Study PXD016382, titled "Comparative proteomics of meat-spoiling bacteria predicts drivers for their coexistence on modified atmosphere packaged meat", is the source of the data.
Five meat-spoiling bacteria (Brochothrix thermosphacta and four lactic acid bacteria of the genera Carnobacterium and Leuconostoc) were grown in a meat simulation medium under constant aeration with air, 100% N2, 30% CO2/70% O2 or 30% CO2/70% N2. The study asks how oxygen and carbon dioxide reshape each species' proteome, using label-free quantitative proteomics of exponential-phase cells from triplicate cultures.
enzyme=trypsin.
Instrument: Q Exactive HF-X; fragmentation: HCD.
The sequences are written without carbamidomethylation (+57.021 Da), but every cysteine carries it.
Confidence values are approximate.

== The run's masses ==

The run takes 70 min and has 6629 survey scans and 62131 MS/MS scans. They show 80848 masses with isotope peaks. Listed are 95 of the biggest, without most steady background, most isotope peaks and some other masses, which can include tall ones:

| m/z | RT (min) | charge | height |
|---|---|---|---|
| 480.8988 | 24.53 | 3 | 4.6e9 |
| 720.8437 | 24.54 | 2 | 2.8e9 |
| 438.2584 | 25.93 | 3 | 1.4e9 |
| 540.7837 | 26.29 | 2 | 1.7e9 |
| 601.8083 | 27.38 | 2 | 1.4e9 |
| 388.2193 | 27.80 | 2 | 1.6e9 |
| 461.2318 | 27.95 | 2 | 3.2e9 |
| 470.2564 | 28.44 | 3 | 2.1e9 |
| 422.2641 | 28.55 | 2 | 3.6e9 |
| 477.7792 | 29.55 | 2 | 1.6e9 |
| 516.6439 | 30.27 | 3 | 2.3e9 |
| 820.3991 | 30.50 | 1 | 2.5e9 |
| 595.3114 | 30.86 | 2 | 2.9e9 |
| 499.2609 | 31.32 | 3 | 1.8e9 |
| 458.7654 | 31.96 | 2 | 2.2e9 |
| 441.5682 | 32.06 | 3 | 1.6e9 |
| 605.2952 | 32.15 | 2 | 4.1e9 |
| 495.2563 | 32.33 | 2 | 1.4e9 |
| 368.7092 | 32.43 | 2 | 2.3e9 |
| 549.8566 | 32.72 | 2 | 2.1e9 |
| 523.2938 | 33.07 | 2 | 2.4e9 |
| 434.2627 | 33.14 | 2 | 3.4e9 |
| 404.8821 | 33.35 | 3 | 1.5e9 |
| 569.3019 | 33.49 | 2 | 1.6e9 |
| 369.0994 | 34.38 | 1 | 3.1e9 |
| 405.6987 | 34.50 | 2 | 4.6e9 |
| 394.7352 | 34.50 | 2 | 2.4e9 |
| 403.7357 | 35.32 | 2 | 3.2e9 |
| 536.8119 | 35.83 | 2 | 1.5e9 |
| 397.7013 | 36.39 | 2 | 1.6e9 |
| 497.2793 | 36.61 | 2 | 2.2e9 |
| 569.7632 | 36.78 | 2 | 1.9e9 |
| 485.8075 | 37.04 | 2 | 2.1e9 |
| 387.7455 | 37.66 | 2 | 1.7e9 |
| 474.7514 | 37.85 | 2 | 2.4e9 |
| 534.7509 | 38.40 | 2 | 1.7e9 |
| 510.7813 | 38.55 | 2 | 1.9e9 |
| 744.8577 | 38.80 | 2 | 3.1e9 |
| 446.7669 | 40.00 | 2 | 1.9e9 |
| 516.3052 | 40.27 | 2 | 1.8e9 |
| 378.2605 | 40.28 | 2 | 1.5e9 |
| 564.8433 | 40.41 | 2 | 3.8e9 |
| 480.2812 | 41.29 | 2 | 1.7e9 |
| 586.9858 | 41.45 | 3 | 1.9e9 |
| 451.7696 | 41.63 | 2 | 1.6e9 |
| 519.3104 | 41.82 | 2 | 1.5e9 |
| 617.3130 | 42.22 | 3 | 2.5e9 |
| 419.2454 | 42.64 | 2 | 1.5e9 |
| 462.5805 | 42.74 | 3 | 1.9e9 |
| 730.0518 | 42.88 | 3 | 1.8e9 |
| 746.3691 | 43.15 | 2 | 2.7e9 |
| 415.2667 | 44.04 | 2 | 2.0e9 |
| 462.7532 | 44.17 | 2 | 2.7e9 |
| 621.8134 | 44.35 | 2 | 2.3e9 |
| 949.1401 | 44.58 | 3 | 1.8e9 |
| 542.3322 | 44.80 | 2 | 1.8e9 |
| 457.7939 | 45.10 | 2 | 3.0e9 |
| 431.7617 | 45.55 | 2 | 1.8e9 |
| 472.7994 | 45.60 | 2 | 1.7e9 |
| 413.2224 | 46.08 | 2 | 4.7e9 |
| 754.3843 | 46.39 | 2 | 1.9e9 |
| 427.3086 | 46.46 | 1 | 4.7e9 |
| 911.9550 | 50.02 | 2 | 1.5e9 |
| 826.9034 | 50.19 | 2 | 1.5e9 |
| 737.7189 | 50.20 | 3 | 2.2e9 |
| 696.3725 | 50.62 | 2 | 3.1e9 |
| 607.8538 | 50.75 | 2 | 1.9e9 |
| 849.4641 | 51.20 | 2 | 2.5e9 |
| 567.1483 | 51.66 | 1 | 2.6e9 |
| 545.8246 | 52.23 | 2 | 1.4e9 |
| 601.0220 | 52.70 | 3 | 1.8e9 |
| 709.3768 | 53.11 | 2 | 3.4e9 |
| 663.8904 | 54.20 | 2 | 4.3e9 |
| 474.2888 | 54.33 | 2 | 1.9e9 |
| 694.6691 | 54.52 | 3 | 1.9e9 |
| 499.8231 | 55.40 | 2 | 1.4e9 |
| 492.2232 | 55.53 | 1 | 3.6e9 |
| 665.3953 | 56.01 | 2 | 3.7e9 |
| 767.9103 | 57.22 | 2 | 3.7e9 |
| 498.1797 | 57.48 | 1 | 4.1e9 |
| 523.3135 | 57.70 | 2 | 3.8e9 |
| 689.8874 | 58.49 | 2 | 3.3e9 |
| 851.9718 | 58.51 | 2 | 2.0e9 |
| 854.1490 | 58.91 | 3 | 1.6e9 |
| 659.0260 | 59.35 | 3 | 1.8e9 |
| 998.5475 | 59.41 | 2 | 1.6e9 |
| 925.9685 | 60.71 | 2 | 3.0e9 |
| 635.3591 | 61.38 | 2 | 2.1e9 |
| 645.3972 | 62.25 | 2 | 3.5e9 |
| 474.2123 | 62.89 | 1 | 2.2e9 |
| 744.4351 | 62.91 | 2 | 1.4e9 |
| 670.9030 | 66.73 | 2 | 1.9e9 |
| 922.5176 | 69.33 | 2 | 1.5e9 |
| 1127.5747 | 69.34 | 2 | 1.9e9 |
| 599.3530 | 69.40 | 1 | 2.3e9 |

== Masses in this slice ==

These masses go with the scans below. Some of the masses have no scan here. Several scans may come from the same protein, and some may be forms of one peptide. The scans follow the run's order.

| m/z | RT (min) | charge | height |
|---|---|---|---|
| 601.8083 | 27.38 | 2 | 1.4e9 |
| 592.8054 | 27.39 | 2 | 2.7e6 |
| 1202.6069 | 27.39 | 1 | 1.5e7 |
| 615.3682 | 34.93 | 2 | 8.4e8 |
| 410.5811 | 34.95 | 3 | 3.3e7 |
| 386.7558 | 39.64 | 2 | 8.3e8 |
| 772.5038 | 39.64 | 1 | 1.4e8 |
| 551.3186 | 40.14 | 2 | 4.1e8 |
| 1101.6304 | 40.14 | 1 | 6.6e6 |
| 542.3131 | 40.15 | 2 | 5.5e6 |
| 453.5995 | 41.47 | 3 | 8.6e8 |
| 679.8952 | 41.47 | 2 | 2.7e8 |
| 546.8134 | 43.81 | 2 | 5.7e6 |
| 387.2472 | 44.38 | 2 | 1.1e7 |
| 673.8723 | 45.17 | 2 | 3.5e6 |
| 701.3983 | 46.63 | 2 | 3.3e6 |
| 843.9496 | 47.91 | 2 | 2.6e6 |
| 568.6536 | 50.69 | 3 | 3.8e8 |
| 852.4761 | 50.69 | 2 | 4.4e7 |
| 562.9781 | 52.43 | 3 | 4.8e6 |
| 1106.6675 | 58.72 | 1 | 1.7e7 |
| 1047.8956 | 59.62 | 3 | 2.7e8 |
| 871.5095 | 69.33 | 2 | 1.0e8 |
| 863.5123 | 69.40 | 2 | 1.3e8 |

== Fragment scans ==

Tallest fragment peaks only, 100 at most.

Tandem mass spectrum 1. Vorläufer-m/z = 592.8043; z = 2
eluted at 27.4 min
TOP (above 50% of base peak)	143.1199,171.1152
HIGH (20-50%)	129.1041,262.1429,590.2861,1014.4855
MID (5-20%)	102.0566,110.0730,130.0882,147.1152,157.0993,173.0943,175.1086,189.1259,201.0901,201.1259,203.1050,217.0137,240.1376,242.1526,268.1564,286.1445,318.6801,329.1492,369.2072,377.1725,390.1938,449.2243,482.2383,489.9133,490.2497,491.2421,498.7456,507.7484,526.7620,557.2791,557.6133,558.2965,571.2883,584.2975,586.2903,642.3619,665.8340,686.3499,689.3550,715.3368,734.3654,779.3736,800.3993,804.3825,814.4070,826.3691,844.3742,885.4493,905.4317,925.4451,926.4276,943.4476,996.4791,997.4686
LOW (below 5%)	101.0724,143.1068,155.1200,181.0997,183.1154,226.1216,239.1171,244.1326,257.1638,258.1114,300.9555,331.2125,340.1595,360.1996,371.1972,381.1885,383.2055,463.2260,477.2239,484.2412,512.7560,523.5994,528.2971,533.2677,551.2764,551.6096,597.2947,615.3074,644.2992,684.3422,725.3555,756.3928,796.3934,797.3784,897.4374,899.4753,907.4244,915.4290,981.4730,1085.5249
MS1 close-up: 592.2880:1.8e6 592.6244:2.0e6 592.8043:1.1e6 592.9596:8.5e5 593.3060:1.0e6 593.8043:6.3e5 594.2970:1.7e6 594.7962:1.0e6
Peak labels: 189.1259 -> y2 +VA; 686.3499 -> y6; 814.4070 -> y7 +Q; 943.4476 -> y8 +E; 1014.4855 -> y9 +A; 507.7484 -> y9++; 557.2791 -> y10++ +V; 171.1152 -> b2 +AV; 242.1526 -> b3 +A; 371.1972 -> b4 +E; 756.3928 -> b7 +QKE; 885.4493 -> b8 +E; 996.4791 -> b9 +E[Dehydrated]; 498.7456 -> b9++; 796.3934 -> y7-H2O; 797.3784 -> y7-NH3; 925.4451 -> y8-H2O; 926.4276 -> y8-NH3; 463.2260 -> y8-H2O++; 997.4686 -> y9-NH3; 143.1199 -> a2; 329.1492 -> int. AEQ; 101.0724 -> imm Q; 102.0566 -> imm E
Best candidate: AVAEQKEEE[Dehydrated]VA
Confidence: 0.85
Protein: Large ribosomal subunit protein uL10 (rplJ, A0AAW9JVB0)

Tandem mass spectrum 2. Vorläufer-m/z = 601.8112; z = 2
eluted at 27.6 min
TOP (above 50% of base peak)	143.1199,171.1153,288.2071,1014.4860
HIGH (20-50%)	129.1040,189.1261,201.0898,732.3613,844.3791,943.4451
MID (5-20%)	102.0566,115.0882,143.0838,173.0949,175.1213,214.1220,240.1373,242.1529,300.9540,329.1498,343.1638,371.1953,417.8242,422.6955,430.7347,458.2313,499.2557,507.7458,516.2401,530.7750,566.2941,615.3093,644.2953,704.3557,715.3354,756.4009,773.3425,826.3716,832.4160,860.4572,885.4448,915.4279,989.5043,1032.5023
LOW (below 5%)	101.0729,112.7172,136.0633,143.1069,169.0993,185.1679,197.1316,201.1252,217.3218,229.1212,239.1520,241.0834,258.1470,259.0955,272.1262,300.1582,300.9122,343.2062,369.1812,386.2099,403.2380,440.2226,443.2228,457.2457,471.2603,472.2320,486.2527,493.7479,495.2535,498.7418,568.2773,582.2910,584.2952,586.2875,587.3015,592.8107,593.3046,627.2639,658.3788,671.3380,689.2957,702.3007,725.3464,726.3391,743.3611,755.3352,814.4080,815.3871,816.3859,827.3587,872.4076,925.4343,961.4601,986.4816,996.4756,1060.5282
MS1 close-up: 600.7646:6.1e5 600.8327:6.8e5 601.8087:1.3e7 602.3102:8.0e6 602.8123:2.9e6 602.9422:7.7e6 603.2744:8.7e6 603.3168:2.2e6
Compared with scan 1, the neutral mass is about 18.01 Da heavier. The peaks in common include that scan's b2, b3, b4, b7, b8 and y2. Shifted by that mass, divided by the ion's charge: that scan's b9 to 1014.4860, b9++ to 507.7458, y6 to 704.3557, y7 to 832.4160, y8 to 961.4601.
Peak labels: 189.1261 -> y2 +VA; 704.3557 -> y6; 832.4160 -> y7 +Q; 961.4601 -> y8 +E; 1032.5023 -> y9 +A; 566.2941 -> y10++ +V; 171.1153 -> b2 +AV; 242.1529 -> b3 +A; 371.1953 -> b4 +E; 499.2557 -> b5 +Q; 756.4009 -> b7 +KE; 885.4448 -> b8 +E; 443.2228 -> b8++; 1014.4860 -> b9 +E; 507.7458 -> b9++; 300.1582 -> y3-H2O; 814.4080 -> y7-H2O; 815.3871 -> y7-NH3; 943.4451 -> y8-H2O; 472.2320 -> y8-H2O++; 996.4756 -> b9-H2O; 498.7418 -> b9-H2O++; 143.1199 -> a2; 471.2603 -> a5; 173.0949 -> int. AE-CO; 201.0898 -> int. AE; 201.1252 -> int. EV-CO; 229.1212 -> int. EV; 240.1373 -> int. KE-H2O; 241.0834 -> int. EE-H2O; 258.1470 -> int. KE; 259.0955 -> int. EE; 329.1498 -> int. AEQ; 386.2099 -> int. EQK; 457.2457 -> int. AEQK; 516.2401 -> int. KEEE; 101.0729 -> imm Q; 102.0566 -> imm E
Best candidate: AVAEQKEEEVA
Confidence: 0.90
Protein: Large ribosomal subunit protein uL10 (rplJ, A0AAW9JVB0)

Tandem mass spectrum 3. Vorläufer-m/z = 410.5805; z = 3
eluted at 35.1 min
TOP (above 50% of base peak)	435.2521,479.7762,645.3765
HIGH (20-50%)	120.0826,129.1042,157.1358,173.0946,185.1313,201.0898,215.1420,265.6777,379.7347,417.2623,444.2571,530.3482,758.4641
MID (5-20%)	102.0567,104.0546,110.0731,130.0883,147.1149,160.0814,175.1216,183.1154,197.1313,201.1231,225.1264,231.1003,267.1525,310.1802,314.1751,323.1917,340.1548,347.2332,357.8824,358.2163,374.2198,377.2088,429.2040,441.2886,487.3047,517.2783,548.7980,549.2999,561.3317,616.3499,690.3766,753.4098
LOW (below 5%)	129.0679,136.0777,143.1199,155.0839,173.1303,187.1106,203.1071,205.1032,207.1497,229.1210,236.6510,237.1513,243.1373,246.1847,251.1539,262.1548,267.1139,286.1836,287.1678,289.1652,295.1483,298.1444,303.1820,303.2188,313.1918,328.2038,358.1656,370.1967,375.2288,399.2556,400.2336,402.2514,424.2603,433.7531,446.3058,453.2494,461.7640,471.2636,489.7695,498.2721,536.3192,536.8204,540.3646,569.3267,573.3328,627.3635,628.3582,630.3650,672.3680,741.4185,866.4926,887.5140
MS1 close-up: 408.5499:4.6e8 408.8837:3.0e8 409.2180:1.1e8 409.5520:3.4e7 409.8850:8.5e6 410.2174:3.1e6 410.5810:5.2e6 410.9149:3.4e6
Peak labels: 147.1149 -> y1 +K; 246.1847 -> y2 +V; 347.2332 -> y3 +T; 446.3058 -> y4 +V; 561.3317 -> y5 +D; 690.3766 -> y6 +E; 328.2038 -> b3 +KQA; 441.2886 -> b4 +I; 129.1042 -> y1-H2O; 130.0883 -> y1-NH3; 215.1420 -> y4-NH3++; 672.3680 -> y6-H2O; 120.0826 -> b2-H2O++; 424.2603 -> b4-NH3; 102.0567 -> imm E
Best candidate: KQAIVEDVTVK
Confidence: 0.90
Protein: Large ribosomal subunit protein uL10 (rplJ, A0AAW9JVB0)

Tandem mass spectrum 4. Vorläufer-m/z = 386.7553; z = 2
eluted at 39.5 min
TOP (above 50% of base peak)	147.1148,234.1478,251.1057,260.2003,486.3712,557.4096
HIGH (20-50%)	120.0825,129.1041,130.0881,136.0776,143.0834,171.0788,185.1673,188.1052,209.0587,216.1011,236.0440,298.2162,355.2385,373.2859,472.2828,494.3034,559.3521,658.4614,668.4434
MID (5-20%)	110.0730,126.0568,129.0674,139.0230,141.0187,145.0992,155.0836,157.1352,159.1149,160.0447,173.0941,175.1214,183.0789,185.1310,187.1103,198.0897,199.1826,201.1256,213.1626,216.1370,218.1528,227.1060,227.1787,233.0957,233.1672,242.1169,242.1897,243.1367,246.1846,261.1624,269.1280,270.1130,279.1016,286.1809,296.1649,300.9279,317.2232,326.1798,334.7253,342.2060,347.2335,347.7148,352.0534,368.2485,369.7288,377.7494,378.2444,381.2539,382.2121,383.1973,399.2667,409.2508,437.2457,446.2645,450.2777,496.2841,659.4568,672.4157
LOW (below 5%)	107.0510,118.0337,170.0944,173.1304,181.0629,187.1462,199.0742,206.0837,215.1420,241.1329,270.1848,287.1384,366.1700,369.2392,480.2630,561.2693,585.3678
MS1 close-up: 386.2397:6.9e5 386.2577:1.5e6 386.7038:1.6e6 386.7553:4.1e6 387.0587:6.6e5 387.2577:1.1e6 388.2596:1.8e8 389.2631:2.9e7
Peak labels: 147.1148 -> y1 +K; 260.2003 -> y2 +I; 373.2859 -> y3 +I; 486.3712 -> y4 +L; 557.4096 -> y5 +A; 658.4614 -> y6 +T; 216.1011 -> b2 +NT; 287.1384 -> b3 +A; 129.1041 -> y1-H2O; 130.0881 -> y1-NH3; 242.1897 -> y2-H2O; 198.0897 -> b2-H2O; 199.0742 -> b2-NH3; 269.1280 -> b3-H2O; 270.1130 -> b3-NH3; 382.2121 -> b4-H2O; 383.1973 -> b4-NH3; 496.2841 -> b5-NH3; 188.1052 -> a2; 377.7494 -> prec-H2O++; 378.2444 -> prec-NH3++; 286.1809 -> int. TAL; 298.2162 -> int. ALI; 399.2667 -> int. TALI
Best candidate: NTALIIK
Confidence: 0.99
Protein: Large ribosomal subunit protein uL10 (rplJ, A0AAW9JVB0)

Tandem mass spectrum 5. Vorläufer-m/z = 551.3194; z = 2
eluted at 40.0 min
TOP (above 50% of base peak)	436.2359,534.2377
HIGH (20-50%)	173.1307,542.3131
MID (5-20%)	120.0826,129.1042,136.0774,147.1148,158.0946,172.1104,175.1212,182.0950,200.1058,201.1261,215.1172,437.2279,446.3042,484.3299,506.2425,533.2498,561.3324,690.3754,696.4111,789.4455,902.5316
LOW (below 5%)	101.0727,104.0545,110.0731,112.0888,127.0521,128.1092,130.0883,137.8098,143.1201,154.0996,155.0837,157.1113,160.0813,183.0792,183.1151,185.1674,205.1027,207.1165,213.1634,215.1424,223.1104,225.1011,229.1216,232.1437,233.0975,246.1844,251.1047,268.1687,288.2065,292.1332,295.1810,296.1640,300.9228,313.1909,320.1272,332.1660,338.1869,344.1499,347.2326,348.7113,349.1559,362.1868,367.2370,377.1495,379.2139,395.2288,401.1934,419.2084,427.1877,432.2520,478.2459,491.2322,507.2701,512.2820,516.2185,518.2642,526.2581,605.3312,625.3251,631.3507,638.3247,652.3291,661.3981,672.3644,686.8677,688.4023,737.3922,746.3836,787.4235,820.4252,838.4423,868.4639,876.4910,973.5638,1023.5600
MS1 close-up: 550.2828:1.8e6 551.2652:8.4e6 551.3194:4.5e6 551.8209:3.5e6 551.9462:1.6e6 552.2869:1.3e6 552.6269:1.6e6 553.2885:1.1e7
Relative to scan 3, the neutral mass is about 128.10 Da lighter. Recurring here: scan 3's y1, y2, y3, y4, y5 and y6. Moved by the same mass: that scan's b3 to 200.1058 (b2 here), b4 to 313.1909 (b3 here).
Peak labels: 147.1148 -> y1 +K; 246.1844 -> y2 +V; 347.2326 -> y3 +T; 446.3042 -> y4 +V; 561.3324 -> y5 +D; 690.3754 -> y6 +E; 789.4455 -> y7 +V; 395.2288 -> y7++; 902.5316 -> y8 +I; 973.5638 -> y9 +A; 200.1058 -> b2 +QA; 313.1909 -> b3 +I; 129.1042 -> y1-H2O; 130.0883 -> y1-NH3; 672.3644 -> y6-H2O; 182.0950 -> b2-H2O; 183.0792 -> b2-NH3; 295.1810 -> b3-H2O; 296.1640 -> b3-NH3; 638.3247 -> b6-H2O; 737.3922 -> b7-H2O; 838.4423 -> b8-H2O; 101.0727 -> a1; 172.1104 -> a2; 542.3131 -> prec-H2O++; 344.1499 -> int. VED
Best candidate: QAIVEDVTVK
Confidence: 0.99
Protein: Large ribosomal subunit protein uL10 (rplJ, A0AAW9JVB0)

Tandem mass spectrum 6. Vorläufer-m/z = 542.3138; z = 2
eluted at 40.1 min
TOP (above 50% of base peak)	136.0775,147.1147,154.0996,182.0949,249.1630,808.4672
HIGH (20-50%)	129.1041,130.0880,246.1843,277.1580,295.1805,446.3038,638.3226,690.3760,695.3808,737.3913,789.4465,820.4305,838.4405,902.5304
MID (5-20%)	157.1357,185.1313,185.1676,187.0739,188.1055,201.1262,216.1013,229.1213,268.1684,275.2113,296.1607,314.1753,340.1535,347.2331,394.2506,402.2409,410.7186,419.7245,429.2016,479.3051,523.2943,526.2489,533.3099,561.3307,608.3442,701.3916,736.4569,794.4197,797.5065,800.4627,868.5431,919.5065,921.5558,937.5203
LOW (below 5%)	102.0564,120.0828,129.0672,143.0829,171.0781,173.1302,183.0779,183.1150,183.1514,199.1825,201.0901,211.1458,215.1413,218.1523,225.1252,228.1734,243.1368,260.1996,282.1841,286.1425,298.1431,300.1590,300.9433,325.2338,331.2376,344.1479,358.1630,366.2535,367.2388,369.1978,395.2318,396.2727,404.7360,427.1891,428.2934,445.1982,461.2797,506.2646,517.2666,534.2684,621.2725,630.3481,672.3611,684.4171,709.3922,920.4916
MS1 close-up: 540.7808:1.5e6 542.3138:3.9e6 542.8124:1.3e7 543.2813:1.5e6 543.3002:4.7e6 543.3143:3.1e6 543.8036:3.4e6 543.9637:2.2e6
Peak labels: -
Best candidate: no confident match

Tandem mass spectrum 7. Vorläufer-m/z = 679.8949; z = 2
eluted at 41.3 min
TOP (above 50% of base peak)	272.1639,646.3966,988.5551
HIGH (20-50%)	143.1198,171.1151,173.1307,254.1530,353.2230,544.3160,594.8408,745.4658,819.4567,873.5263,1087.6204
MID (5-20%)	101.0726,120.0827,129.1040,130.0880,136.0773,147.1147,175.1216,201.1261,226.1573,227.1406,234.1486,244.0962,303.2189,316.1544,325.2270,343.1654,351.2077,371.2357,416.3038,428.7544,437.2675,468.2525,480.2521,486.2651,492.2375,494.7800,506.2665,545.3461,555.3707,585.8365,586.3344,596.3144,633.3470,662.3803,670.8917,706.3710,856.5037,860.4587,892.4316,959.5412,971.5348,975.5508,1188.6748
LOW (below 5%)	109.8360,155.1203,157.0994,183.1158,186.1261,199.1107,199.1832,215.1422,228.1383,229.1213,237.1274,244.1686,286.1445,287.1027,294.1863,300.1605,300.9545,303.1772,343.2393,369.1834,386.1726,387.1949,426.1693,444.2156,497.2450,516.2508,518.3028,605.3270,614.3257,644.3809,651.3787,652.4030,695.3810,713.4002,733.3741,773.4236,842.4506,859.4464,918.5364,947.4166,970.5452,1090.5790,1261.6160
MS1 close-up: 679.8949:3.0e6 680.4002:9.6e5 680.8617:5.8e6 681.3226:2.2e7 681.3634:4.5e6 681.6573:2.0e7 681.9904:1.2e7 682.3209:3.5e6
Peak labels: 147.1147 -> y1 +K; 303.2189 -> y2 +R; 416.3038 -> y3 +L; 545.3461 -> y4 +E; 646.3966 -> y5 +T; 745.4658 -> y6 +V; 873.5263 -> y7 +Q; 437.2675 -> y7++; 988.5551 -> y8 +D; 494.7800 -> y8++; 1087.6204 -> y9 +V; 544.3160 -> y9++; 1188.6748 -> y10 +T; 594.8408 -> y10++; 651.3787 -> y11++ +L; 171.1151 -> b2 +GL; 272.1639 -> b3 +T; 371.2357 -> b4 +V; 486.2651 -> b5 +D; 614.3257 -> b6 +Q; 129.1040 -> y1-H2O; 130.0880 -> y1-NH3; 856.5037 -> y7-NH3; 428.7544 -> y7-NH3++; 970.5452 -> y8-H2O; 971.5348 -> y8-NH3; 585.8365 -> y10-H2O++; 254.1530 -> b3-H2O; 353.2230 -> b4-H2O; 468.2525 -> b5-H2O; 596.3144 -> b6-H2O; 695.3810 -> b7-H2O; 143.1198 -> a2; 244.1686 -> a3; 343.2393 -> a4; 670.8917 -> prec-H2O++; 173.1307 -> int. TV-CO; 183.1158 -> int. TV-H2O; 201.1261 -> int. TV; 215.1422 -> int. LT; 228.1383 -> int. QV; 244.0962 -> int. DQ; 316.1544 -> int. TVD; 343.1654 -> int. VDQ; 444.2156 -> int. TVDQ; 101.0726 -> imm Q; 586.3344 -> y10-H2O++ isotope
Best candidate: GLTVDQVTELRK
Confidence: 0.99
Protein: Large ribosomal subunit protein uL10 (rplJ, A0AAW9JVB0)

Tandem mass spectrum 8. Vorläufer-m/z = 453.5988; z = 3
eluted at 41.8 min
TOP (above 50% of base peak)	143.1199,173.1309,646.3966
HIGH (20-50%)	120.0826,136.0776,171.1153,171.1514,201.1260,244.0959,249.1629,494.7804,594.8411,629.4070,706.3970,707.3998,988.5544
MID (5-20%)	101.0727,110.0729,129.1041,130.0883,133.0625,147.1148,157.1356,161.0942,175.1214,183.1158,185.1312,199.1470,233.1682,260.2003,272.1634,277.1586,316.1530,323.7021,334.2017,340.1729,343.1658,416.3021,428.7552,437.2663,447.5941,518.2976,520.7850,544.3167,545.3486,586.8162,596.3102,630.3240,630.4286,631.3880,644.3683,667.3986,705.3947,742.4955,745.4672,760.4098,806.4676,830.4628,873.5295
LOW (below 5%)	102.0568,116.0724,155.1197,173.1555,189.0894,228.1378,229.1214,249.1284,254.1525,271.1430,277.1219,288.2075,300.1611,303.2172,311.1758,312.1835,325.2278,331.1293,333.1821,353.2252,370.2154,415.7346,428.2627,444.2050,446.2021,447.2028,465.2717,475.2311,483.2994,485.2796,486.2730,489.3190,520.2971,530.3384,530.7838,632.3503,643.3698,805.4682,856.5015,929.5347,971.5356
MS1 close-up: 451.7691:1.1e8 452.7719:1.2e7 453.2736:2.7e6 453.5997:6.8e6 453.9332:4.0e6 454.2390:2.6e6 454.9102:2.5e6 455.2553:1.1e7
Same neutral mass as scan 7, at another charge and at about the same time. Shared peaks include that scan's y5, y6, y7, y7++, y8, y8++, y9++ and y10++.
Peak labels: 147.1148 -> y1 +K; 303.2172 -> y2 +R; 416.3021 -> y3 +L; 545.3486 -> y4 +E; 646.3966 -> y5 +T; 323.7021 -> y5++; 745.4672 -> y6 +V; 873.5295 -> y7 +Q; 437.2663 -> y7++; 988.5544 -> y8 +D; 494.7804 -> y8++; 544.3167 -> y9++ +V; 594.8411 -> y10++ +T; 171.1153 -> b2 +GL; 272.1634 -> b3 +T; 129.1041 -> y1-H2O; 130.0883 -> y1-NH3; 856.5015 -> y7-NH3; 428.2627 -> y7-H2O++; 428.7552 -> y7-NH3++; 971.5356 -> y8-NH3; 486.2730 -> y8-NH3++; 254.1525 -> b3-H2O; 353.2252 -> b4-H2O; 596.3102 -> b6-H2O; 143.1199 -> a2; 447.5941 -> prec-H2O+++; 316.1530 -> int. TVD; 343.1658 -> int. VDQ; 101.0727 -> imm Q; 102.0568 -> imm E
Best candidate: GLTVDQVTELRK
Confidence: 0.99
Protein: Large ribosomal subunit protein uL10 (rplJ, A0AAW9JVB0)
Apparently also in the isolation window: TSDQVYHELLR [z=3] - 175.1214 -> y1; 189.0894 -> b2; 288.2075 -> y2; 530.3384 -> y4; 667.3986 -> y5; 830.4628 -> y6; 929.5347 -> y7

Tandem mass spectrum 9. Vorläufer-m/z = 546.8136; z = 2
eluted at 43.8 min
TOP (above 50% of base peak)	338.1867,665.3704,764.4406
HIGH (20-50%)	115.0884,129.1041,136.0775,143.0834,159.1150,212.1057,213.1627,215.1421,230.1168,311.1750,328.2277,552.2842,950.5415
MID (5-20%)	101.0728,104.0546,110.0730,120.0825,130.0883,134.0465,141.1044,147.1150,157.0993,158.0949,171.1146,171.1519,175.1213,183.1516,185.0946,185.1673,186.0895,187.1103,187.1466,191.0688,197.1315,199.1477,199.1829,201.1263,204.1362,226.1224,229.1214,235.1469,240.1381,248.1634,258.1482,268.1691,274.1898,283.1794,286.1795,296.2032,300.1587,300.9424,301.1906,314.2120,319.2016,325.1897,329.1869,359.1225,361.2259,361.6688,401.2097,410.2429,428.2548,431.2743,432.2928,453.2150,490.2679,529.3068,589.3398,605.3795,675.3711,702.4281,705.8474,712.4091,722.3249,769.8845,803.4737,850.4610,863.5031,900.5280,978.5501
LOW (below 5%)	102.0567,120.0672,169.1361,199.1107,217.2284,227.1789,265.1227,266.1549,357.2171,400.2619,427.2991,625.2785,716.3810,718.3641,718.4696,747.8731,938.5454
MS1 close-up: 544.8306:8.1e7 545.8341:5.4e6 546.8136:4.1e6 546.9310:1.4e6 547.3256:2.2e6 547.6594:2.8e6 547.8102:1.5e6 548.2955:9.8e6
Peak labels: 175.1213 -> y1 +R; 338.1867 -> y2 +Y; 453.2150 -> y3 +D; 552.2842 -> y4 +V; 665.3704 -> y5 +I; 764.4406 -> y6 +V; 863.5031 -> y7 +V; 950.5415 -> y8 +S; 143.0834 -> b2 +AA; 230.1168 -> b3 +S; 329.1869 -> b4 +V; 428.2548 -> b5 +V; 158.0949 -> y1-NH3; 212.1057 -> b3-H2O; 311.1750 -> b4-H2O; 410.2429 -> b5-H2O; 115.0884 -> a2; 301.1906 -> a4; 400.2619 -> a5; 159.1150 -> int. SV-CO; 171.1519 -> int. VV-CO; 185.1673 -> int. VI-CO; 187.1103 -> int. SV; 199.1477 -> int. VV; 213.1627 -> int. VI; 240.1381 -> int. ASV-H2O; 258.1482 -> int. ASV; 268.1691 -> int. SVV-H2O; 286.1795 -> int. SVV; 357.2171 -> int. ASVV; 136.0775 -> imm Y
Best candidate: AASVVIVDYR
Confidence: 0.99
Protein: Large ribosomal subunit protein uL10 (rplJ, A0AAW9JVB0)

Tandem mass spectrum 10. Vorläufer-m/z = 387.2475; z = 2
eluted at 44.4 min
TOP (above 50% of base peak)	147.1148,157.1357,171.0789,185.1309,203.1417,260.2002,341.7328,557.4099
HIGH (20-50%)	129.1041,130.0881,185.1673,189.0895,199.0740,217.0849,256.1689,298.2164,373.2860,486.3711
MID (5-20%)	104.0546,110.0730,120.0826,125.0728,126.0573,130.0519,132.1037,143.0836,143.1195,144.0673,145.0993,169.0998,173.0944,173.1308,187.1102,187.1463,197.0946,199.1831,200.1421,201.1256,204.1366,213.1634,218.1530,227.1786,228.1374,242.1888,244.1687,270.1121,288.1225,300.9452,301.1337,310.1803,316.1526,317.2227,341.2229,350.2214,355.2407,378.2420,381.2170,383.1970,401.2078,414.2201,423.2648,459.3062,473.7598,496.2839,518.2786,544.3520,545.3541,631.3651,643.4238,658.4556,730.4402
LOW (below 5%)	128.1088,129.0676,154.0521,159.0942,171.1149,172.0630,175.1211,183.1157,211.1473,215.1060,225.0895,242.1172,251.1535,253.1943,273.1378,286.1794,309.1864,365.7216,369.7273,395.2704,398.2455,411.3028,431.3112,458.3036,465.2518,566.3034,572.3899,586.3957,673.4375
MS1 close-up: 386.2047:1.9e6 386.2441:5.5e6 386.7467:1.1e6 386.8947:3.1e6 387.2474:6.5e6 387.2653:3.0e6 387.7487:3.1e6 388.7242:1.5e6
Compared with scan 4, the neutral mass is about 0.98 Da heavier. Recurring here: scan 4's y1, y2, y3, y4, y5 and y6. Shifted by that mass: scan 4's b2 to 217.0849, b3 to 288.1225.
Peak labels: 147.1148 -> y1 +K; 260.2002 -> y2 +I; 373.2860 -> y3 +I; 486.3711 -> y4 +L; 557.4099 -> y5 +A; 658.4556 -> y6 +T; 217.0849 -> b2 +N[Deamidated]T; 288.1225 -> b3 +A; 401.2078 -> b4 +L; 129.1041 -> y1-H2O; 130.0881 -> y1-NH3; 242.1888 -> y2-H2O; 199.0740 -> b2-H2O; 270.1121 -> b3-H2O; 383.1970 -> b4-H2O; 496.2839 -> b5-H2O; 189.0895 -> a2; 378.2420 -> prec-H2O++; 286.1794 -> int. TAL; 298.2164 -> int. ALI; 411.3028 -> int. ALII
Best candidate: N[Deamidated]TALIIK
Confidence: 0.99
Protein: Large ribosomal subunit protein uL10 (rplJ, A0AAW9JVB0)

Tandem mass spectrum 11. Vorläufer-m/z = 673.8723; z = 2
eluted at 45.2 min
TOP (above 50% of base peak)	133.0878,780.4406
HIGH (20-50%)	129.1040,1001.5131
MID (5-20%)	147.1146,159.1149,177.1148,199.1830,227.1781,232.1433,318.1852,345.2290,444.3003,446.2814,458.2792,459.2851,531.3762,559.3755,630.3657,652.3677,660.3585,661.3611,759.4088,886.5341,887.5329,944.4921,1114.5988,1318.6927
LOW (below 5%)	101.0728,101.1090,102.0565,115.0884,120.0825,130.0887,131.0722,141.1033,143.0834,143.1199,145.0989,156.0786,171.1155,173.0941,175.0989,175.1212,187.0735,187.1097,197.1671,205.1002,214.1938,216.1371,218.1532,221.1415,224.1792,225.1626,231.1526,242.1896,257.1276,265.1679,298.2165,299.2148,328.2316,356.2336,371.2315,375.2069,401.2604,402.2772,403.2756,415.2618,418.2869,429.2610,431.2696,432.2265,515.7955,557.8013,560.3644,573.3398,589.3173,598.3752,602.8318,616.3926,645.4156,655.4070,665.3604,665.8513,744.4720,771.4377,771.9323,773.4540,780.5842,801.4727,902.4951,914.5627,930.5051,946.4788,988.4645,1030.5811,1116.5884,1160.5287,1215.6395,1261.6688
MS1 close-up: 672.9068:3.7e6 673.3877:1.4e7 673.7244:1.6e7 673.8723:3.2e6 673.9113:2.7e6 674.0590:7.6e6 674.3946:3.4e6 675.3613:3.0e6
Peak labels: 147.1146 -> y1 +K; 218.1532 -> y2 +A; 402.2772 -> y4 +AL; 773.4540 -> y7 +EIE; 902.4951 -> y8 +E; 1030.5811 -> y9 +K; 515.7955 -> y9++; 602.8318 -> y11++ +SS; 143.0834 -> b1 +[Carbamyl]-V; 129.1040 -> y1-H2O; 130.0887 -> y1-NH3; 115.0884 -> a1; 665.3604 -> prec-NH3++; 101.1090 -> imm K; 102.0565 -> imm E
Best candidate: [Carbamyl]-VSSKEEIEALAK
Confidence: 0.40
Protein: Large ribosomal subunit protein uL10 (rplJ, A0AAW9JVB0), if the peptide is right

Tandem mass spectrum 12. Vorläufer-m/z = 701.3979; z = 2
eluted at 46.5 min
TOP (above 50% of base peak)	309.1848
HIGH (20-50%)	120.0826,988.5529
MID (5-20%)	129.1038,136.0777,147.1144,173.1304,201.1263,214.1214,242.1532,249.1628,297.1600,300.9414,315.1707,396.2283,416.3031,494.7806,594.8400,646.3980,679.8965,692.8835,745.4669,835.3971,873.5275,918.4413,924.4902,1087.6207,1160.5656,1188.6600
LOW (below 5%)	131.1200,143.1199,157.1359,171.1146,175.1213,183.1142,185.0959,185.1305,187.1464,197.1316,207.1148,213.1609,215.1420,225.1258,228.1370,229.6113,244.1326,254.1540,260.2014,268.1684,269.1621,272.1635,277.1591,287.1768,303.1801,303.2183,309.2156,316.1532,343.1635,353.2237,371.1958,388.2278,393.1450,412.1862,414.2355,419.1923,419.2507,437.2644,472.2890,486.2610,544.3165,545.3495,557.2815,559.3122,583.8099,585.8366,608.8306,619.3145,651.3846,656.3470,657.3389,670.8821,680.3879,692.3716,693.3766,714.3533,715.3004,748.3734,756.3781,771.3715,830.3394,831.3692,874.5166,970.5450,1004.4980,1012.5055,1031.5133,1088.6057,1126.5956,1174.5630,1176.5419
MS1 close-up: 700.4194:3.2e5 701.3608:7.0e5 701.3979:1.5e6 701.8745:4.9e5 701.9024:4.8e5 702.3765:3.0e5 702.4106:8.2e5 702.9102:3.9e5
Compared with scan 7, the neutral mass is about 43.01 Da heavier. The peaks in common include that scan's y7++, y8, y8++, y9, y9++, y10, y10++ and y11++. Moved by the same mass: scan 7's b2 to 214.1214, b3 to 315.1707, b4 to 414.2355.
Peak labels: 147.1144 -> y1 +K; 303.2183 -> y2 +R; 416.3031 -> y3 +L; 545.3495 -> y4 +E; 646.3980 -> y5 +T; 745.4669 -> y6 +V; 873.5275 -> y7 +Q; 437.2644 -> y7++; 988.5529 -> y8 +D; 494.7806 -> y8++; 1087.6207 -> y9 +V; 544.3165 -> y9++; 1188.6600 -> y10 +T; 594.8400 -> y10++; 651.3846 -> y11++ +L; 214.1214 -> b2 +[Carbamyl]-GL; 315.1707 -> b3 +T; 414.2355 -> b4 +V; 129.1038 -> y1-H2O; 970.5450 -> y8-H2O; 585.8366 -> y10-H2O++; 297.1600 -> b3-H2O; 396.2283 -> b4-H2O; 287.1768 -> a3; 692.8835 -> prec-NH3++; 316.1532 -> int. TVD; 343.1635 -> int. VDQ
Best candidate: [Carbamyl]-GLTVDQVTELRK
Confidence: 0.85
Protein: Large ribosomal subunit protein uL10 (rplJ, A0AAW9JVB0)

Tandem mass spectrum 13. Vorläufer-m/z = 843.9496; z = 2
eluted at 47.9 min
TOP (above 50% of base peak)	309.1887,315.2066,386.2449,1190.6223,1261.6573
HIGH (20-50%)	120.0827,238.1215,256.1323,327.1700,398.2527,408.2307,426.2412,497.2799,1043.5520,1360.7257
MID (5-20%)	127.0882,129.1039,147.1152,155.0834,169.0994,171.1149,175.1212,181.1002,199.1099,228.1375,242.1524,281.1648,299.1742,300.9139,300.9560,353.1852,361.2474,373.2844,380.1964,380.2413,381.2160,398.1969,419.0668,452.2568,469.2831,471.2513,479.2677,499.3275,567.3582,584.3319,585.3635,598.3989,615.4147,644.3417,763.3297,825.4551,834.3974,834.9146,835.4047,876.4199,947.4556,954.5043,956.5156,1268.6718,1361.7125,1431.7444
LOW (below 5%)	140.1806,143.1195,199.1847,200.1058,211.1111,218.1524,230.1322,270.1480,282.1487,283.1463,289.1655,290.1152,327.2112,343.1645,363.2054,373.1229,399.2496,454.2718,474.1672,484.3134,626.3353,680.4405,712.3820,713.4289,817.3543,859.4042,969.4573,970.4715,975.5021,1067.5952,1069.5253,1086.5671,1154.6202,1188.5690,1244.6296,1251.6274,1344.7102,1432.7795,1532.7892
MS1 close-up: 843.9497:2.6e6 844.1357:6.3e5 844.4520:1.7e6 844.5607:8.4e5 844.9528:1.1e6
Peak labels: 147.1152 -> y1 +K; 218.1524 -> y2 +A; 315.2066 -> y3 +P; 386.2449 -> y4 +A; 499.3275 -> y5 +I; 598.3989 -> y6 +V; 713.4289 -> y7 +D; 956.5156 -> y9 +NE; 1043.5520 -> y10 +S; 1190.6223 -> y11 +F; 1261.6573 -> y12 +A; 1360.7257 -> y13 +V; 155.0834 -> b2 +GP; 256.1323 -> b3 +T; 327.1700 -> b4 +A; 426.2412 -> b5 +V; 497.2799 -> b6 +A; 644.3417 -> b7 +F; 1188.5690 -> b12; 129.1039 -> y1-H2O; 1244.6296 -> y12-NH3; 238.1215 -> b3-H2O; 408.2307 -> b5-H2O; 479.2677 -> b6-H2O; 626.3353 -> b7-H2O; 127.0882 -> a2; 228.1375 -> a3; 299.1742 -> a4; 469.2831 -> a6; 143.1195 -> int. AV-CO; 169.0994 -> int. AP; 171.1149 -> int. AV; 181.1002 -> int. PT-H2O; 199.1099 -> int. PT; 242.1524 -> int. AVA; 270.1480 -> int. PTA; 120.0827 -> imm F
Best candidate: GPTAVAFSNEDVIAPAK
Confidence: 0.99
Protein: Large ribosomal subunit protein uL10 (rplJ, A0AAW9JVB0)

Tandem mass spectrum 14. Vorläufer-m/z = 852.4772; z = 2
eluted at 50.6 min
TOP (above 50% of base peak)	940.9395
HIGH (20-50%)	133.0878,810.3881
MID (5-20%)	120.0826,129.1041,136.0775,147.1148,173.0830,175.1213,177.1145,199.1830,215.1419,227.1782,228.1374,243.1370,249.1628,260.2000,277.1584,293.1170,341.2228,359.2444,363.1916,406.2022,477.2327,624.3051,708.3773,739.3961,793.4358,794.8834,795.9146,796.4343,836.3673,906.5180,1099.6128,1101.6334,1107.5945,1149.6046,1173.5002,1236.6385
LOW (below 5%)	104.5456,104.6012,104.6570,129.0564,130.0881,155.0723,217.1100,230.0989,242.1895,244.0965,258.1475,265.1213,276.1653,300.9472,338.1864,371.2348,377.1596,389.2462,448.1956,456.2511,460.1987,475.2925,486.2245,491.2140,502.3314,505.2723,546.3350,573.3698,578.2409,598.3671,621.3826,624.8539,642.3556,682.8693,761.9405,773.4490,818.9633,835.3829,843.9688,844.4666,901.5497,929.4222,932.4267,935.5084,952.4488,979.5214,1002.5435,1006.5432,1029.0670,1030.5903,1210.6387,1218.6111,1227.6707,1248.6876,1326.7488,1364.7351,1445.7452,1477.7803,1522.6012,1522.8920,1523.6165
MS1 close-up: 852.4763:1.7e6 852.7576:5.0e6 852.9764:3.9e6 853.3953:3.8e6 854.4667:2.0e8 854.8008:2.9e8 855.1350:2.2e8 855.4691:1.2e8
Peak labels: 147.1148 -> y1 +K; 260.2000 -> y2 +I; 389.2462 -> y3 +E; 502.3314 -> y4 +L; 573.3698 -> y5 +A; 773.4490 -> y7 +AE; 901.5497 -> y8 +K; 1030.5903 -> y9 +E; 1101.6334 -> y10 +A; 1248.6876 -> y11 +F; 624.8539 -> y11++; 1477.7803 -> y13 +ND; 739.3961 -> y13++; 227.1782 -> b2 +II; 341.2228 -> b3 +N; 456.2511 -> b4 +D; 1002.5435 -> b9; 129.1041 -> y1-H2O; 130.0881 -> y1-NH3; 242.1895 -> y2-H2O; 371.2348 -> y3-H2O; 199.1830 -> a2; 843.9688 -> prec-NH3++; 120.0826 -> imm F; 844.4666 -> prec-NH3++ isotope
Best candidate: IINDFAEKAEALEIK
Confidence: 0.99
Protein: Large ribosomal subunit protein uL10 (rplJ, A0AAW9JVB0)

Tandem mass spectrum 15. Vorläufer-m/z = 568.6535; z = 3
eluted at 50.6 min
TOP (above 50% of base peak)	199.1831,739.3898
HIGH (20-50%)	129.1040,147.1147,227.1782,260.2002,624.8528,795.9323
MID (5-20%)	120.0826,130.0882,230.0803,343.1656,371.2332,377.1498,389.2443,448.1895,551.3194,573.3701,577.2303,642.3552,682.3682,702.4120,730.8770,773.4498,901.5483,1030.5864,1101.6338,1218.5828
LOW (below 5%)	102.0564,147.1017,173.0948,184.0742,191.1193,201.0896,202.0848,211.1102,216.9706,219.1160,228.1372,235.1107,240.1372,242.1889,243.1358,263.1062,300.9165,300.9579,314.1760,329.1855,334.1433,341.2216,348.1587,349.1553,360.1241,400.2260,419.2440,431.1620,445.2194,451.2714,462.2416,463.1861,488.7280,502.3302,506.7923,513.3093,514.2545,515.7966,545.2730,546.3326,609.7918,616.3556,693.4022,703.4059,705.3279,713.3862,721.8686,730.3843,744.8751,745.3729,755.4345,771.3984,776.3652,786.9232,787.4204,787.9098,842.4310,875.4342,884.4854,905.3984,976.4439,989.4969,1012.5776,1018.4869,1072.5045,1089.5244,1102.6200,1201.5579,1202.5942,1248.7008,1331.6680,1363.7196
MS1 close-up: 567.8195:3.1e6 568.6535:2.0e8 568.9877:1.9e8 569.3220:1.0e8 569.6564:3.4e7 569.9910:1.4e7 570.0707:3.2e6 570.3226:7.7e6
The same neutral mass as scan 14, at another charge and at about the same time. Shared peaks include that scan's y5, y7, y8, y9, y10, y11, y11++ and y13++.
Peak labels: 147.1147 -> y1 +K; 260.2002 -> y2 +I; 389.2443 -> y3 +E; 502.3302 -> y4 +L; 573.3701 -> y5 +A; 702.4120 -> y6 +E; 773.4498 -> y7 +A; 901.5483 -> y8 +K; 1030.5864 -> y9 +E; 515.7966 -> y9++; 1101.6338 -> y10 +A; 551.3194 -> y10++; 1248.7008 -> y11 +F; 624.8528 -> y11++; 1363.7196 -> y12 +D; 682.3682 -> y12++; 739.3898 -> y13++ +N; 795.9323 -> y14++ +I; 227.1782 -> b2 +II; 341.2216 -> b3 +N; 129.1040 -> y1-H2O; 130.0882 -> y1-NH3; 242.1889 -> y2-H2O; 371.2332 -> y3-H2O; 755.4345 -> y7-H2O; 1012.5776 -> y9-H2O; 506.7923 -> y9-H2O++; 730.3843 -> y13-H2O++; 730.8770 -> y13-NH3++; 786.9232 -> y14-H2O++; 787.4204 -> y14-NH3++; 199.1831 -> a2; 173.0948 -> int. AE-CO; 191.1193 -> int. FA-CO; 201.0896 -> int. AE; 202.0848 -> int. ND-CO; 219.1160 -> int. FA; 228.1372 -> int. IN; 230.0803 -> int. ND; 235.1107 -> int. DF-CO; 243.1358 -> int. LE; 263.1062 -> int. DF; 314.1760 -> int. EAL; 329.1855 -> int. AEK; 334.1433 -> int. DFA; 343.1656 -> int. IND; 348.1587 -> int. FAE; 377.1498 -> int. NDF; 400.2260 -> int. AEKA; 448.1895 -> int. NDFA; 463.1861 -> int. DFAE; 102.0564 -> imm E; 120.0826 -> imm F
Best candidate: IINDFAEKAEALEIK
Confidence: 0.99
Protein: Large ribosomal subunit protein uL10 (rplJ, A0AAW9JVB0)

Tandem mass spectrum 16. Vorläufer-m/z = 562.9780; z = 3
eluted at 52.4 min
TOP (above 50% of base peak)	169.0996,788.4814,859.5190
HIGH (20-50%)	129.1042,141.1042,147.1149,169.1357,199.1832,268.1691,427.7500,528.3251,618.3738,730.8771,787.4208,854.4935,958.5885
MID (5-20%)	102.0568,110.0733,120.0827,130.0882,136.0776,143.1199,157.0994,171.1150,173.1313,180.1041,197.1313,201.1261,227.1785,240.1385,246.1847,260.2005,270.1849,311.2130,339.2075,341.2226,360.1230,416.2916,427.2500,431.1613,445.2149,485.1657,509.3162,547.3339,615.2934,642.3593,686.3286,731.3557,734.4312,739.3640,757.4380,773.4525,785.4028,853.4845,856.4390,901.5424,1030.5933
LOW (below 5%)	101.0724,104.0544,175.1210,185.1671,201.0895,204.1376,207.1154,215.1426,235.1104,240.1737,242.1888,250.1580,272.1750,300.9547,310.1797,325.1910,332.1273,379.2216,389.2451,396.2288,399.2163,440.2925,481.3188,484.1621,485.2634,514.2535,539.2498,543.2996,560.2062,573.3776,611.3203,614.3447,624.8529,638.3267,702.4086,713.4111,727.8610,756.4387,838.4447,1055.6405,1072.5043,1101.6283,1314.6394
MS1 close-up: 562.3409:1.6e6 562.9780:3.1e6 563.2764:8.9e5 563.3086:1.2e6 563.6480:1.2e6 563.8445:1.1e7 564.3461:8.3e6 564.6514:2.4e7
Compared with scan 15, this peptide measures about 17.03 Da lighter. Recurring here: that scan's y2, y3, y6, y7, y8, y9, y10 and y11++. Shifted by that mass, divided by the ion's charge: scan 15's y13++ to 730.8771, y14++ to 787.4208.
Peak labels: 147.1149 -> y1 +K; 260.2005 -> y2 +I; 389.2451 -> y3 +E; 702.4086 -> y6 +EAL; 773.4525 -> y7 +A; 901.5424 -> y8 +K; 1030.5933 -> y9 +E; 1101.6283 -> y10 +A; 624.8529 -> y11++ +F; 730.8771 -> y13++ +N[Ammonia-loss]D; 787.4208 -> y14++ +I; 227.1785 -> b2 +II; 129.1042 -> y1-H2O; 130.0882 -> y1-NH3; 242.1888 -> y2-H2O; 199.1832 -> a2; 102.0568 -> imm E; 120.0827 -> imm F
Best candidate: IIN[Ammonia-loss]DFAEKAEALEIK
Confidence: 0.65
Protein: Large ribosomal subunit protein uL10 (rplJ, A0AAW9JVB0), if the peptide is right

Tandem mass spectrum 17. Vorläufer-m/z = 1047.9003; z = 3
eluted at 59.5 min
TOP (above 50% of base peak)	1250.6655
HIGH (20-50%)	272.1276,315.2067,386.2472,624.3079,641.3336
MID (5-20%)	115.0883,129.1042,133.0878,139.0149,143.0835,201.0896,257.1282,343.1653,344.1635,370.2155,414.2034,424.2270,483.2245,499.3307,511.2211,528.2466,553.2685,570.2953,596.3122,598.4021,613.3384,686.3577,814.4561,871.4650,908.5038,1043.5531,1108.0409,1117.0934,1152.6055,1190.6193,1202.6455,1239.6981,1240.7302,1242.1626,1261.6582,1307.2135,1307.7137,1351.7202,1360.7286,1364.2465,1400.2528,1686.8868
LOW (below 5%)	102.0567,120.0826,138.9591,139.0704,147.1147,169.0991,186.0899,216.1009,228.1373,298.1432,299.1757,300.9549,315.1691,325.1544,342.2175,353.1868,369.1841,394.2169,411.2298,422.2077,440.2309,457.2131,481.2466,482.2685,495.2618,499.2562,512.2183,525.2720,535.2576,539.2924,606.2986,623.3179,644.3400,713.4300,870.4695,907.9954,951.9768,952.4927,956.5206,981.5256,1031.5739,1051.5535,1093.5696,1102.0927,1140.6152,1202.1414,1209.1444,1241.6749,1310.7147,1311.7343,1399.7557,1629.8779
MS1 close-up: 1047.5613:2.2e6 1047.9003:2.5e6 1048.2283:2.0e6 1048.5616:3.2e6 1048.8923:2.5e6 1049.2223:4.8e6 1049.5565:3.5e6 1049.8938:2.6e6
Peak labels: 147.1147 -> y1 +K; 315.2067 -> y3 +PA; 386.2472 -> y4 +A; 499.3307 -> y5 +I; 598.4021 -> y6 +V; 713.4300 -> y7 +D; 956.5206 -> y9 +NE; 1043.5531 -> y10 +S; 1190.6193 -> y11 +F; 1261.6582 -> y12 +A; 1360.7286 -> y13 +V; 1629.8779 -> y16 +PTA; 1686.8868 -> y17 +G; 907.9954 -> y18++ +K; 981.5256 -> y19++ +F; 1117.0934 -> y22++ +GDV; 1202.1414 -> y24++ +GL; 1250.6655 -> y25++ +P; 1307.2135 -> y26++ +L; 1364.2465 -> y27++ +N; 1399.7557 -> y28++ +A; 143.0835 -> b2 +AA; 272.1276 -> b3 +E; 343.1653 -> b4 +A; 414.2034 -> b5 +A; 528.2466 -> b6 +N; 641.3336 -> b7 +L; 908.5038 -> b10 +PGL; 129.1042 -> y1-H2O; 1241.6749 -> y25-H2O++; 1242.1626 -> y25-NH3++; 325.1544 -> b4-H2O; 511.2211 -> b6-NH3; 623.3179 -> b7-H2O; 624.3079 -> b7-NH3; 115.0883 -> a2; 315.1691 -> a4; 613.3384 -> a7; 169.0991 -> int. AP; 186.0899 -> int. AN; 201.0896 -> int. AE; 228.1373 -> int. NL; 257.1282 -> int. AAN; 299.1757 -> int. ANL; 370.2155 -> int. AANL; 539.2924 -> int. PGLGDV; 102.0567 -> imm E; 120.0826 -> imm F; 1202.6455 -> y24++ isotope; 1307.7137 -> y26++ isotope; 1400.2528 -> y28++ isotope
Best candidate: AAEAANLPGLGDVFKGPTAVAFSNEDVIAPAK picked at isotope +1
Confidence: 0.99
Protein: Large ribosomal subunit protein uL10 (rplJ, A0AAW9JVB0)

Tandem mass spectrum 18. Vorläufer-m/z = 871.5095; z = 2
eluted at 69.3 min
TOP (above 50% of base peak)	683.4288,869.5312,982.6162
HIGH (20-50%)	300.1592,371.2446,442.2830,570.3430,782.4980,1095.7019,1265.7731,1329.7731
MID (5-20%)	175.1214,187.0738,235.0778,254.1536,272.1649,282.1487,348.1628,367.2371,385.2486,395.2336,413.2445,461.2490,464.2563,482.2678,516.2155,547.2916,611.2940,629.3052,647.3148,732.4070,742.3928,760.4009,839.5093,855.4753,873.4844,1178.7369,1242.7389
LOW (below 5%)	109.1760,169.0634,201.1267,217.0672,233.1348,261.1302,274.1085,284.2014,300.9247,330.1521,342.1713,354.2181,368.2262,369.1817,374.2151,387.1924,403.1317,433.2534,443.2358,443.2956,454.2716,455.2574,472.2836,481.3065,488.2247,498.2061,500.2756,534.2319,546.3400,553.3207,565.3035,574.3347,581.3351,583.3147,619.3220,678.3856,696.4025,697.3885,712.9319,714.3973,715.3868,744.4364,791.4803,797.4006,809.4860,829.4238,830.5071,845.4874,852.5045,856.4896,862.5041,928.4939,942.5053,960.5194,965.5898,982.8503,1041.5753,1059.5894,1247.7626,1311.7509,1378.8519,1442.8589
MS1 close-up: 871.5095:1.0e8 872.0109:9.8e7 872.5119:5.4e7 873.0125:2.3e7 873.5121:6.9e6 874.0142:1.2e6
Peak labels: 175.1214 -> y1 +R; 371.2446 -> y3 +PV; 442.2830 -> y4 +A; 570.3430 -> y5 +Q; 683.4288 -> y6 +L; 782.4980 -> y7 +V; 869.5312 -> y8 +S; 982.6162 -> y9 +L; 1095.7019 -> y10 +L; 1242.7389 -> y11 +M[Oxidation]; 1329.7731 -> y12 +S; 1442.8589 -> y13 +L; 187.0738 -> b2 +EG; 300.1592 -> b3 +L; 413.2445 -> b4 +L; 500.2756 -> b5 +S; 647.3148 -> b6 +M[Oxidation]; 760.4009 -> b7 +L; 873.4844 -> b8 +L; 960.5194 -> b9 +S; 1059.5894 -> b10 +V; 354.2181 -> y3-NH3; 553.3207 -> y5-NH3; 852.5045 -> y8-NH3; 965.5898 -> y9-NH3; 1178.7369 -> y11-CH4SO; 1265.7731 -> y12-CH4SO; 1311.7509 -> y12-H2O; 1378.8519 -> y13-CH4SO; 712.9319 -> y13-H2O++; 169.0634 -> b2-H2O; 282.1487 -> b3-H2O; 395.2336 -> b4-H2O; 482.2678 -> b5-H2O; 583.3147 -> b6-CH4SO; 629.3052 -> b6-H2O; 696.4025 -> b7-CH4SO; 742.3928 -> b7-H2O; 809.4860 -> b8-CH4SO; 855.4753 -> b8-H2O; 942.5053 -> b9-H2O; 1041.5753 -> b10-H2O; 272.1649 -> a3; 385.2486 -> a4; 472.2836 -> a5; 619.3220 -> a6; 732.4070 -> a7; 845.4874 -> a8; 839.5093 -> prec-CH4SO++; 862.5041 -> prec-H2O++; 201.1267 -> int. LS; 217.0672 -> int. SM[Oxidation]-H2O; 233.1348 -> int. M[Oxidation]L-CO; 235.0778 -> int. SM[Oxidation]; 261.1302 -> int. M[Oxidation]L; 284.2014 -> int. GLL; 330.1521 -> int. LSM[Oxidation]-H2O; 348.1628 -> int. LSM[Oxidation]; 374.2151 -> int. M[Oxidation]LL; 461.2490 -> int. LLSM[Oxidation]
Best candidate: EGLLSM[Oxidation]LLSVLQAPVR
Confidence: 0.99
Protein: Large ribosomal subunit protein uL10 (rplJ, A0AAW9JVB0)

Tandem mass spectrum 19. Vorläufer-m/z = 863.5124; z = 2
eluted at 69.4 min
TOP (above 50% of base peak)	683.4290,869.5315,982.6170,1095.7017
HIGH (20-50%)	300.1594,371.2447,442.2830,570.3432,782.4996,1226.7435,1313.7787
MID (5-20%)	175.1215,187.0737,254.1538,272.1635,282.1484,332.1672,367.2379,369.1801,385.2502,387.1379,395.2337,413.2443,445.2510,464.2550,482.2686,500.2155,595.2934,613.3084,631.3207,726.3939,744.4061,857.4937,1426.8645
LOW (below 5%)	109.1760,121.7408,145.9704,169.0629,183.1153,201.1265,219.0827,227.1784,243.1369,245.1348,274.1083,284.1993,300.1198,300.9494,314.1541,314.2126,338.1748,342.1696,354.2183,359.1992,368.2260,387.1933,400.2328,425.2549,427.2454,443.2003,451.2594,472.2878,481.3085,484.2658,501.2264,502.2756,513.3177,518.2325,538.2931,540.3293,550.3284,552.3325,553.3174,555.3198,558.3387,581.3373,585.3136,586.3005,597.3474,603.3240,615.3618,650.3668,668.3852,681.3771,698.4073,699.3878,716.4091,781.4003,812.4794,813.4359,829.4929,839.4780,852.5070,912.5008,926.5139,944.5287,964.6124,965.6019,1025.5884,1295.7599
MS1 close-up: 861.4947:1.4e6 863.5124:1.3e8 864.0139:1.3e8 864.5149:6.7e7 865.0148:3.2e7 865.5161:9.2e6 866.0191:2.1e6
Relative to scan 18, the neutral mass is about 15.99 Da lighter. Recurring here: that scan's y3, y4, y5, y6, y7, y8, y9 and y10. Moved by the same mass: scan 18's b6 to 631.3207, b7 to 744.4061, b8 to 857.4937, b9 to 944.5287, y11 to 1226.7435.
Peak labels: 175.1215 -> y1 +R; 371.2447 -> y3 +PV; 442.2830 -> y4 +A; 570.3432 -> y5 +Q; 683.4290 -> y6 +L; 782.4996 -> y7 +V; 869.5315 -> y8 +S; 982.6170 -> y9 +L; 1095.7017 -> y10 +L; 1226.7435 -> y11 +M; 1313.7787 -> y12 +S; 1426.8645 -> y13 +L; 187.0737 -> b2 +EG; 300.1594 -> b3 +L; 413.2443 -> b4 +L; 631.3207 -> b6 +SM; 744.4061 -> b7 +L; 857.4937 -> b8 +L; 944.5287 -> b9 +S; 354.2183 -> y3-NH3; 425.2549 -> y4-NH3; 553.3174 -> y5-NH3; 852.5070 -> y8-NH3; 964.6124 -> y9-H2O; 1295.7599 -> y12-H2O; 169.0629 -> b2-H2O; 282.1484 -> b3-H2O; 395.2337 -> b4-H2O; 482.2686 -> b5-H2O; 613.3084 -> b6-H2O; 726.3939 -> b7-H2O; 839.4780 -> b8-H2O; 926.5139 -> b9-H2O; 1025.5884 -> b10-H2O; 272.1635 -> a3; 385.2502 -> a4; 603.3240 -> a6; 716.4091 -> a7; 829.4929 -> a8; 183.1153 -> int. LS-H2O; 201.1265 -> int. LS; 219.0827 -> int. SM; 227.1784 -> int. LL; 245.1348 -> int. ML; 284.1993 -> int. GLL; 314.2126 -> int. LLS; 332.1672 -> int. LSM; 445.2510 -> int. LLSM
Best candidate: EGLLSMLLSVLQAPVR
Confidence: 0.99
Protein: Large ribosomal subunit protein uL10 (rplJ, A0AAW9JVB0)

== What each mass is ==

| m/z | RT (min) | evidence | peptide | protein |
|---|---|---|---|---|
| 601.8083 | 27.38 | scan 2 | AVAEQKEEEVA | rplJ |
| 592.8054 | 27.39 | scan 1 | AVAEQKEEE[Dehydrated]VA | rplJ |
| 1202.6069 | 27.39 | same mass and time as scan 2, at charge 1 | AVAEQKEEEVA | rplJ |
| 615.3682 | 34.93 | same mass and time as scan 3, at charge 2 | KQAIVEDVTVK | rplJ |
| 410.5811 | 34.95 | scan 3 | KQAIVEDVTVK | rplJ |
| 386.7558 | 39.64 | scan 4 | NTALIIK | rplJ |
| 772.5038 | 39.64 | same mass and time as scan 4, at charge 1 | NTALIIK | rplJ |
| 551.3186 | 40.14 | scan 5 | QAIVEDVTVK | rplJ |
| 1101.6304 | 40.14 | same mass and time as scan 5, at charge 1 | QAIVEDVTVK | rplJ |
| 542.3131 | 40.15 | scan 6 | unlabelled | - |
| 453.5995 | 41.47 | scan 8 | GLTVDQVTELRK | rplJ |
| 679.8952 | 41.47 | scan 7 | GLTVDQVTELRK | rplJ |
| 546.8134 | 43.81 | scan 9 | AASVVIVDYR | rplJ |
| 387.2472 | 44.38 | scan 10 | N[Deamidated]TALIIK | rplJ |
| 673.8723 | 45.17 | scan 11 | [Carbamyl]-VSSKEEIEALAK (only a guess) | rplJ, if the peptide is right |
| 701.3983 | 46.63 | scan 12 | [Carbamyl]-GLTVDQVTELRK | rplJ |
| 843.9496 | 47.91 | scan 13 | GPTAVAFSNEDVIAPAK | rplJ |
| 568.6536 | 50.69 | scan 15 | IINDFAEKAEALEIK | rplJ |
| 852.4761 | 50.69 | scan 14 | IINDFAEKAEALEIK | rplJ |
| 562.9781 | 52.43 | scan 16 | IIN[Ammonia-loss]DFAEKAEALEIK (uncertain) | rplJ, if the peptide is right |
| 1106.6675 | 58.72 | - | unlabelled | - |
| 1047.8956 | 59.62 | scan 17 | AAEAANLPGLGDVFKGPTAVAFSNEDVIAPAK picked at isotope +1 | rplJ |
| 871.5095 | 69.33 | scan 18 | EGLLSM[Oxidation]LLSVLQAPVR | rplJ |
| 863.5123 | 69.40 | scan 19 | EGLLSMLLSVLQAPVR | rplJ |

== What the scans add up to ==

- Scans 1, 2, 3, 4, 5, 7, 8, 9, 10, 12, 13, 14, 15, 17, 18 and 19: 10 peptides of Large ribosomal subunit protein uL10 (rplJ, A0AAW9JVB0). These scans cover residues 9-19, 23-44, 64-110 and 134-167 of its 167 residues. Scans 11 and 16 may belong here too.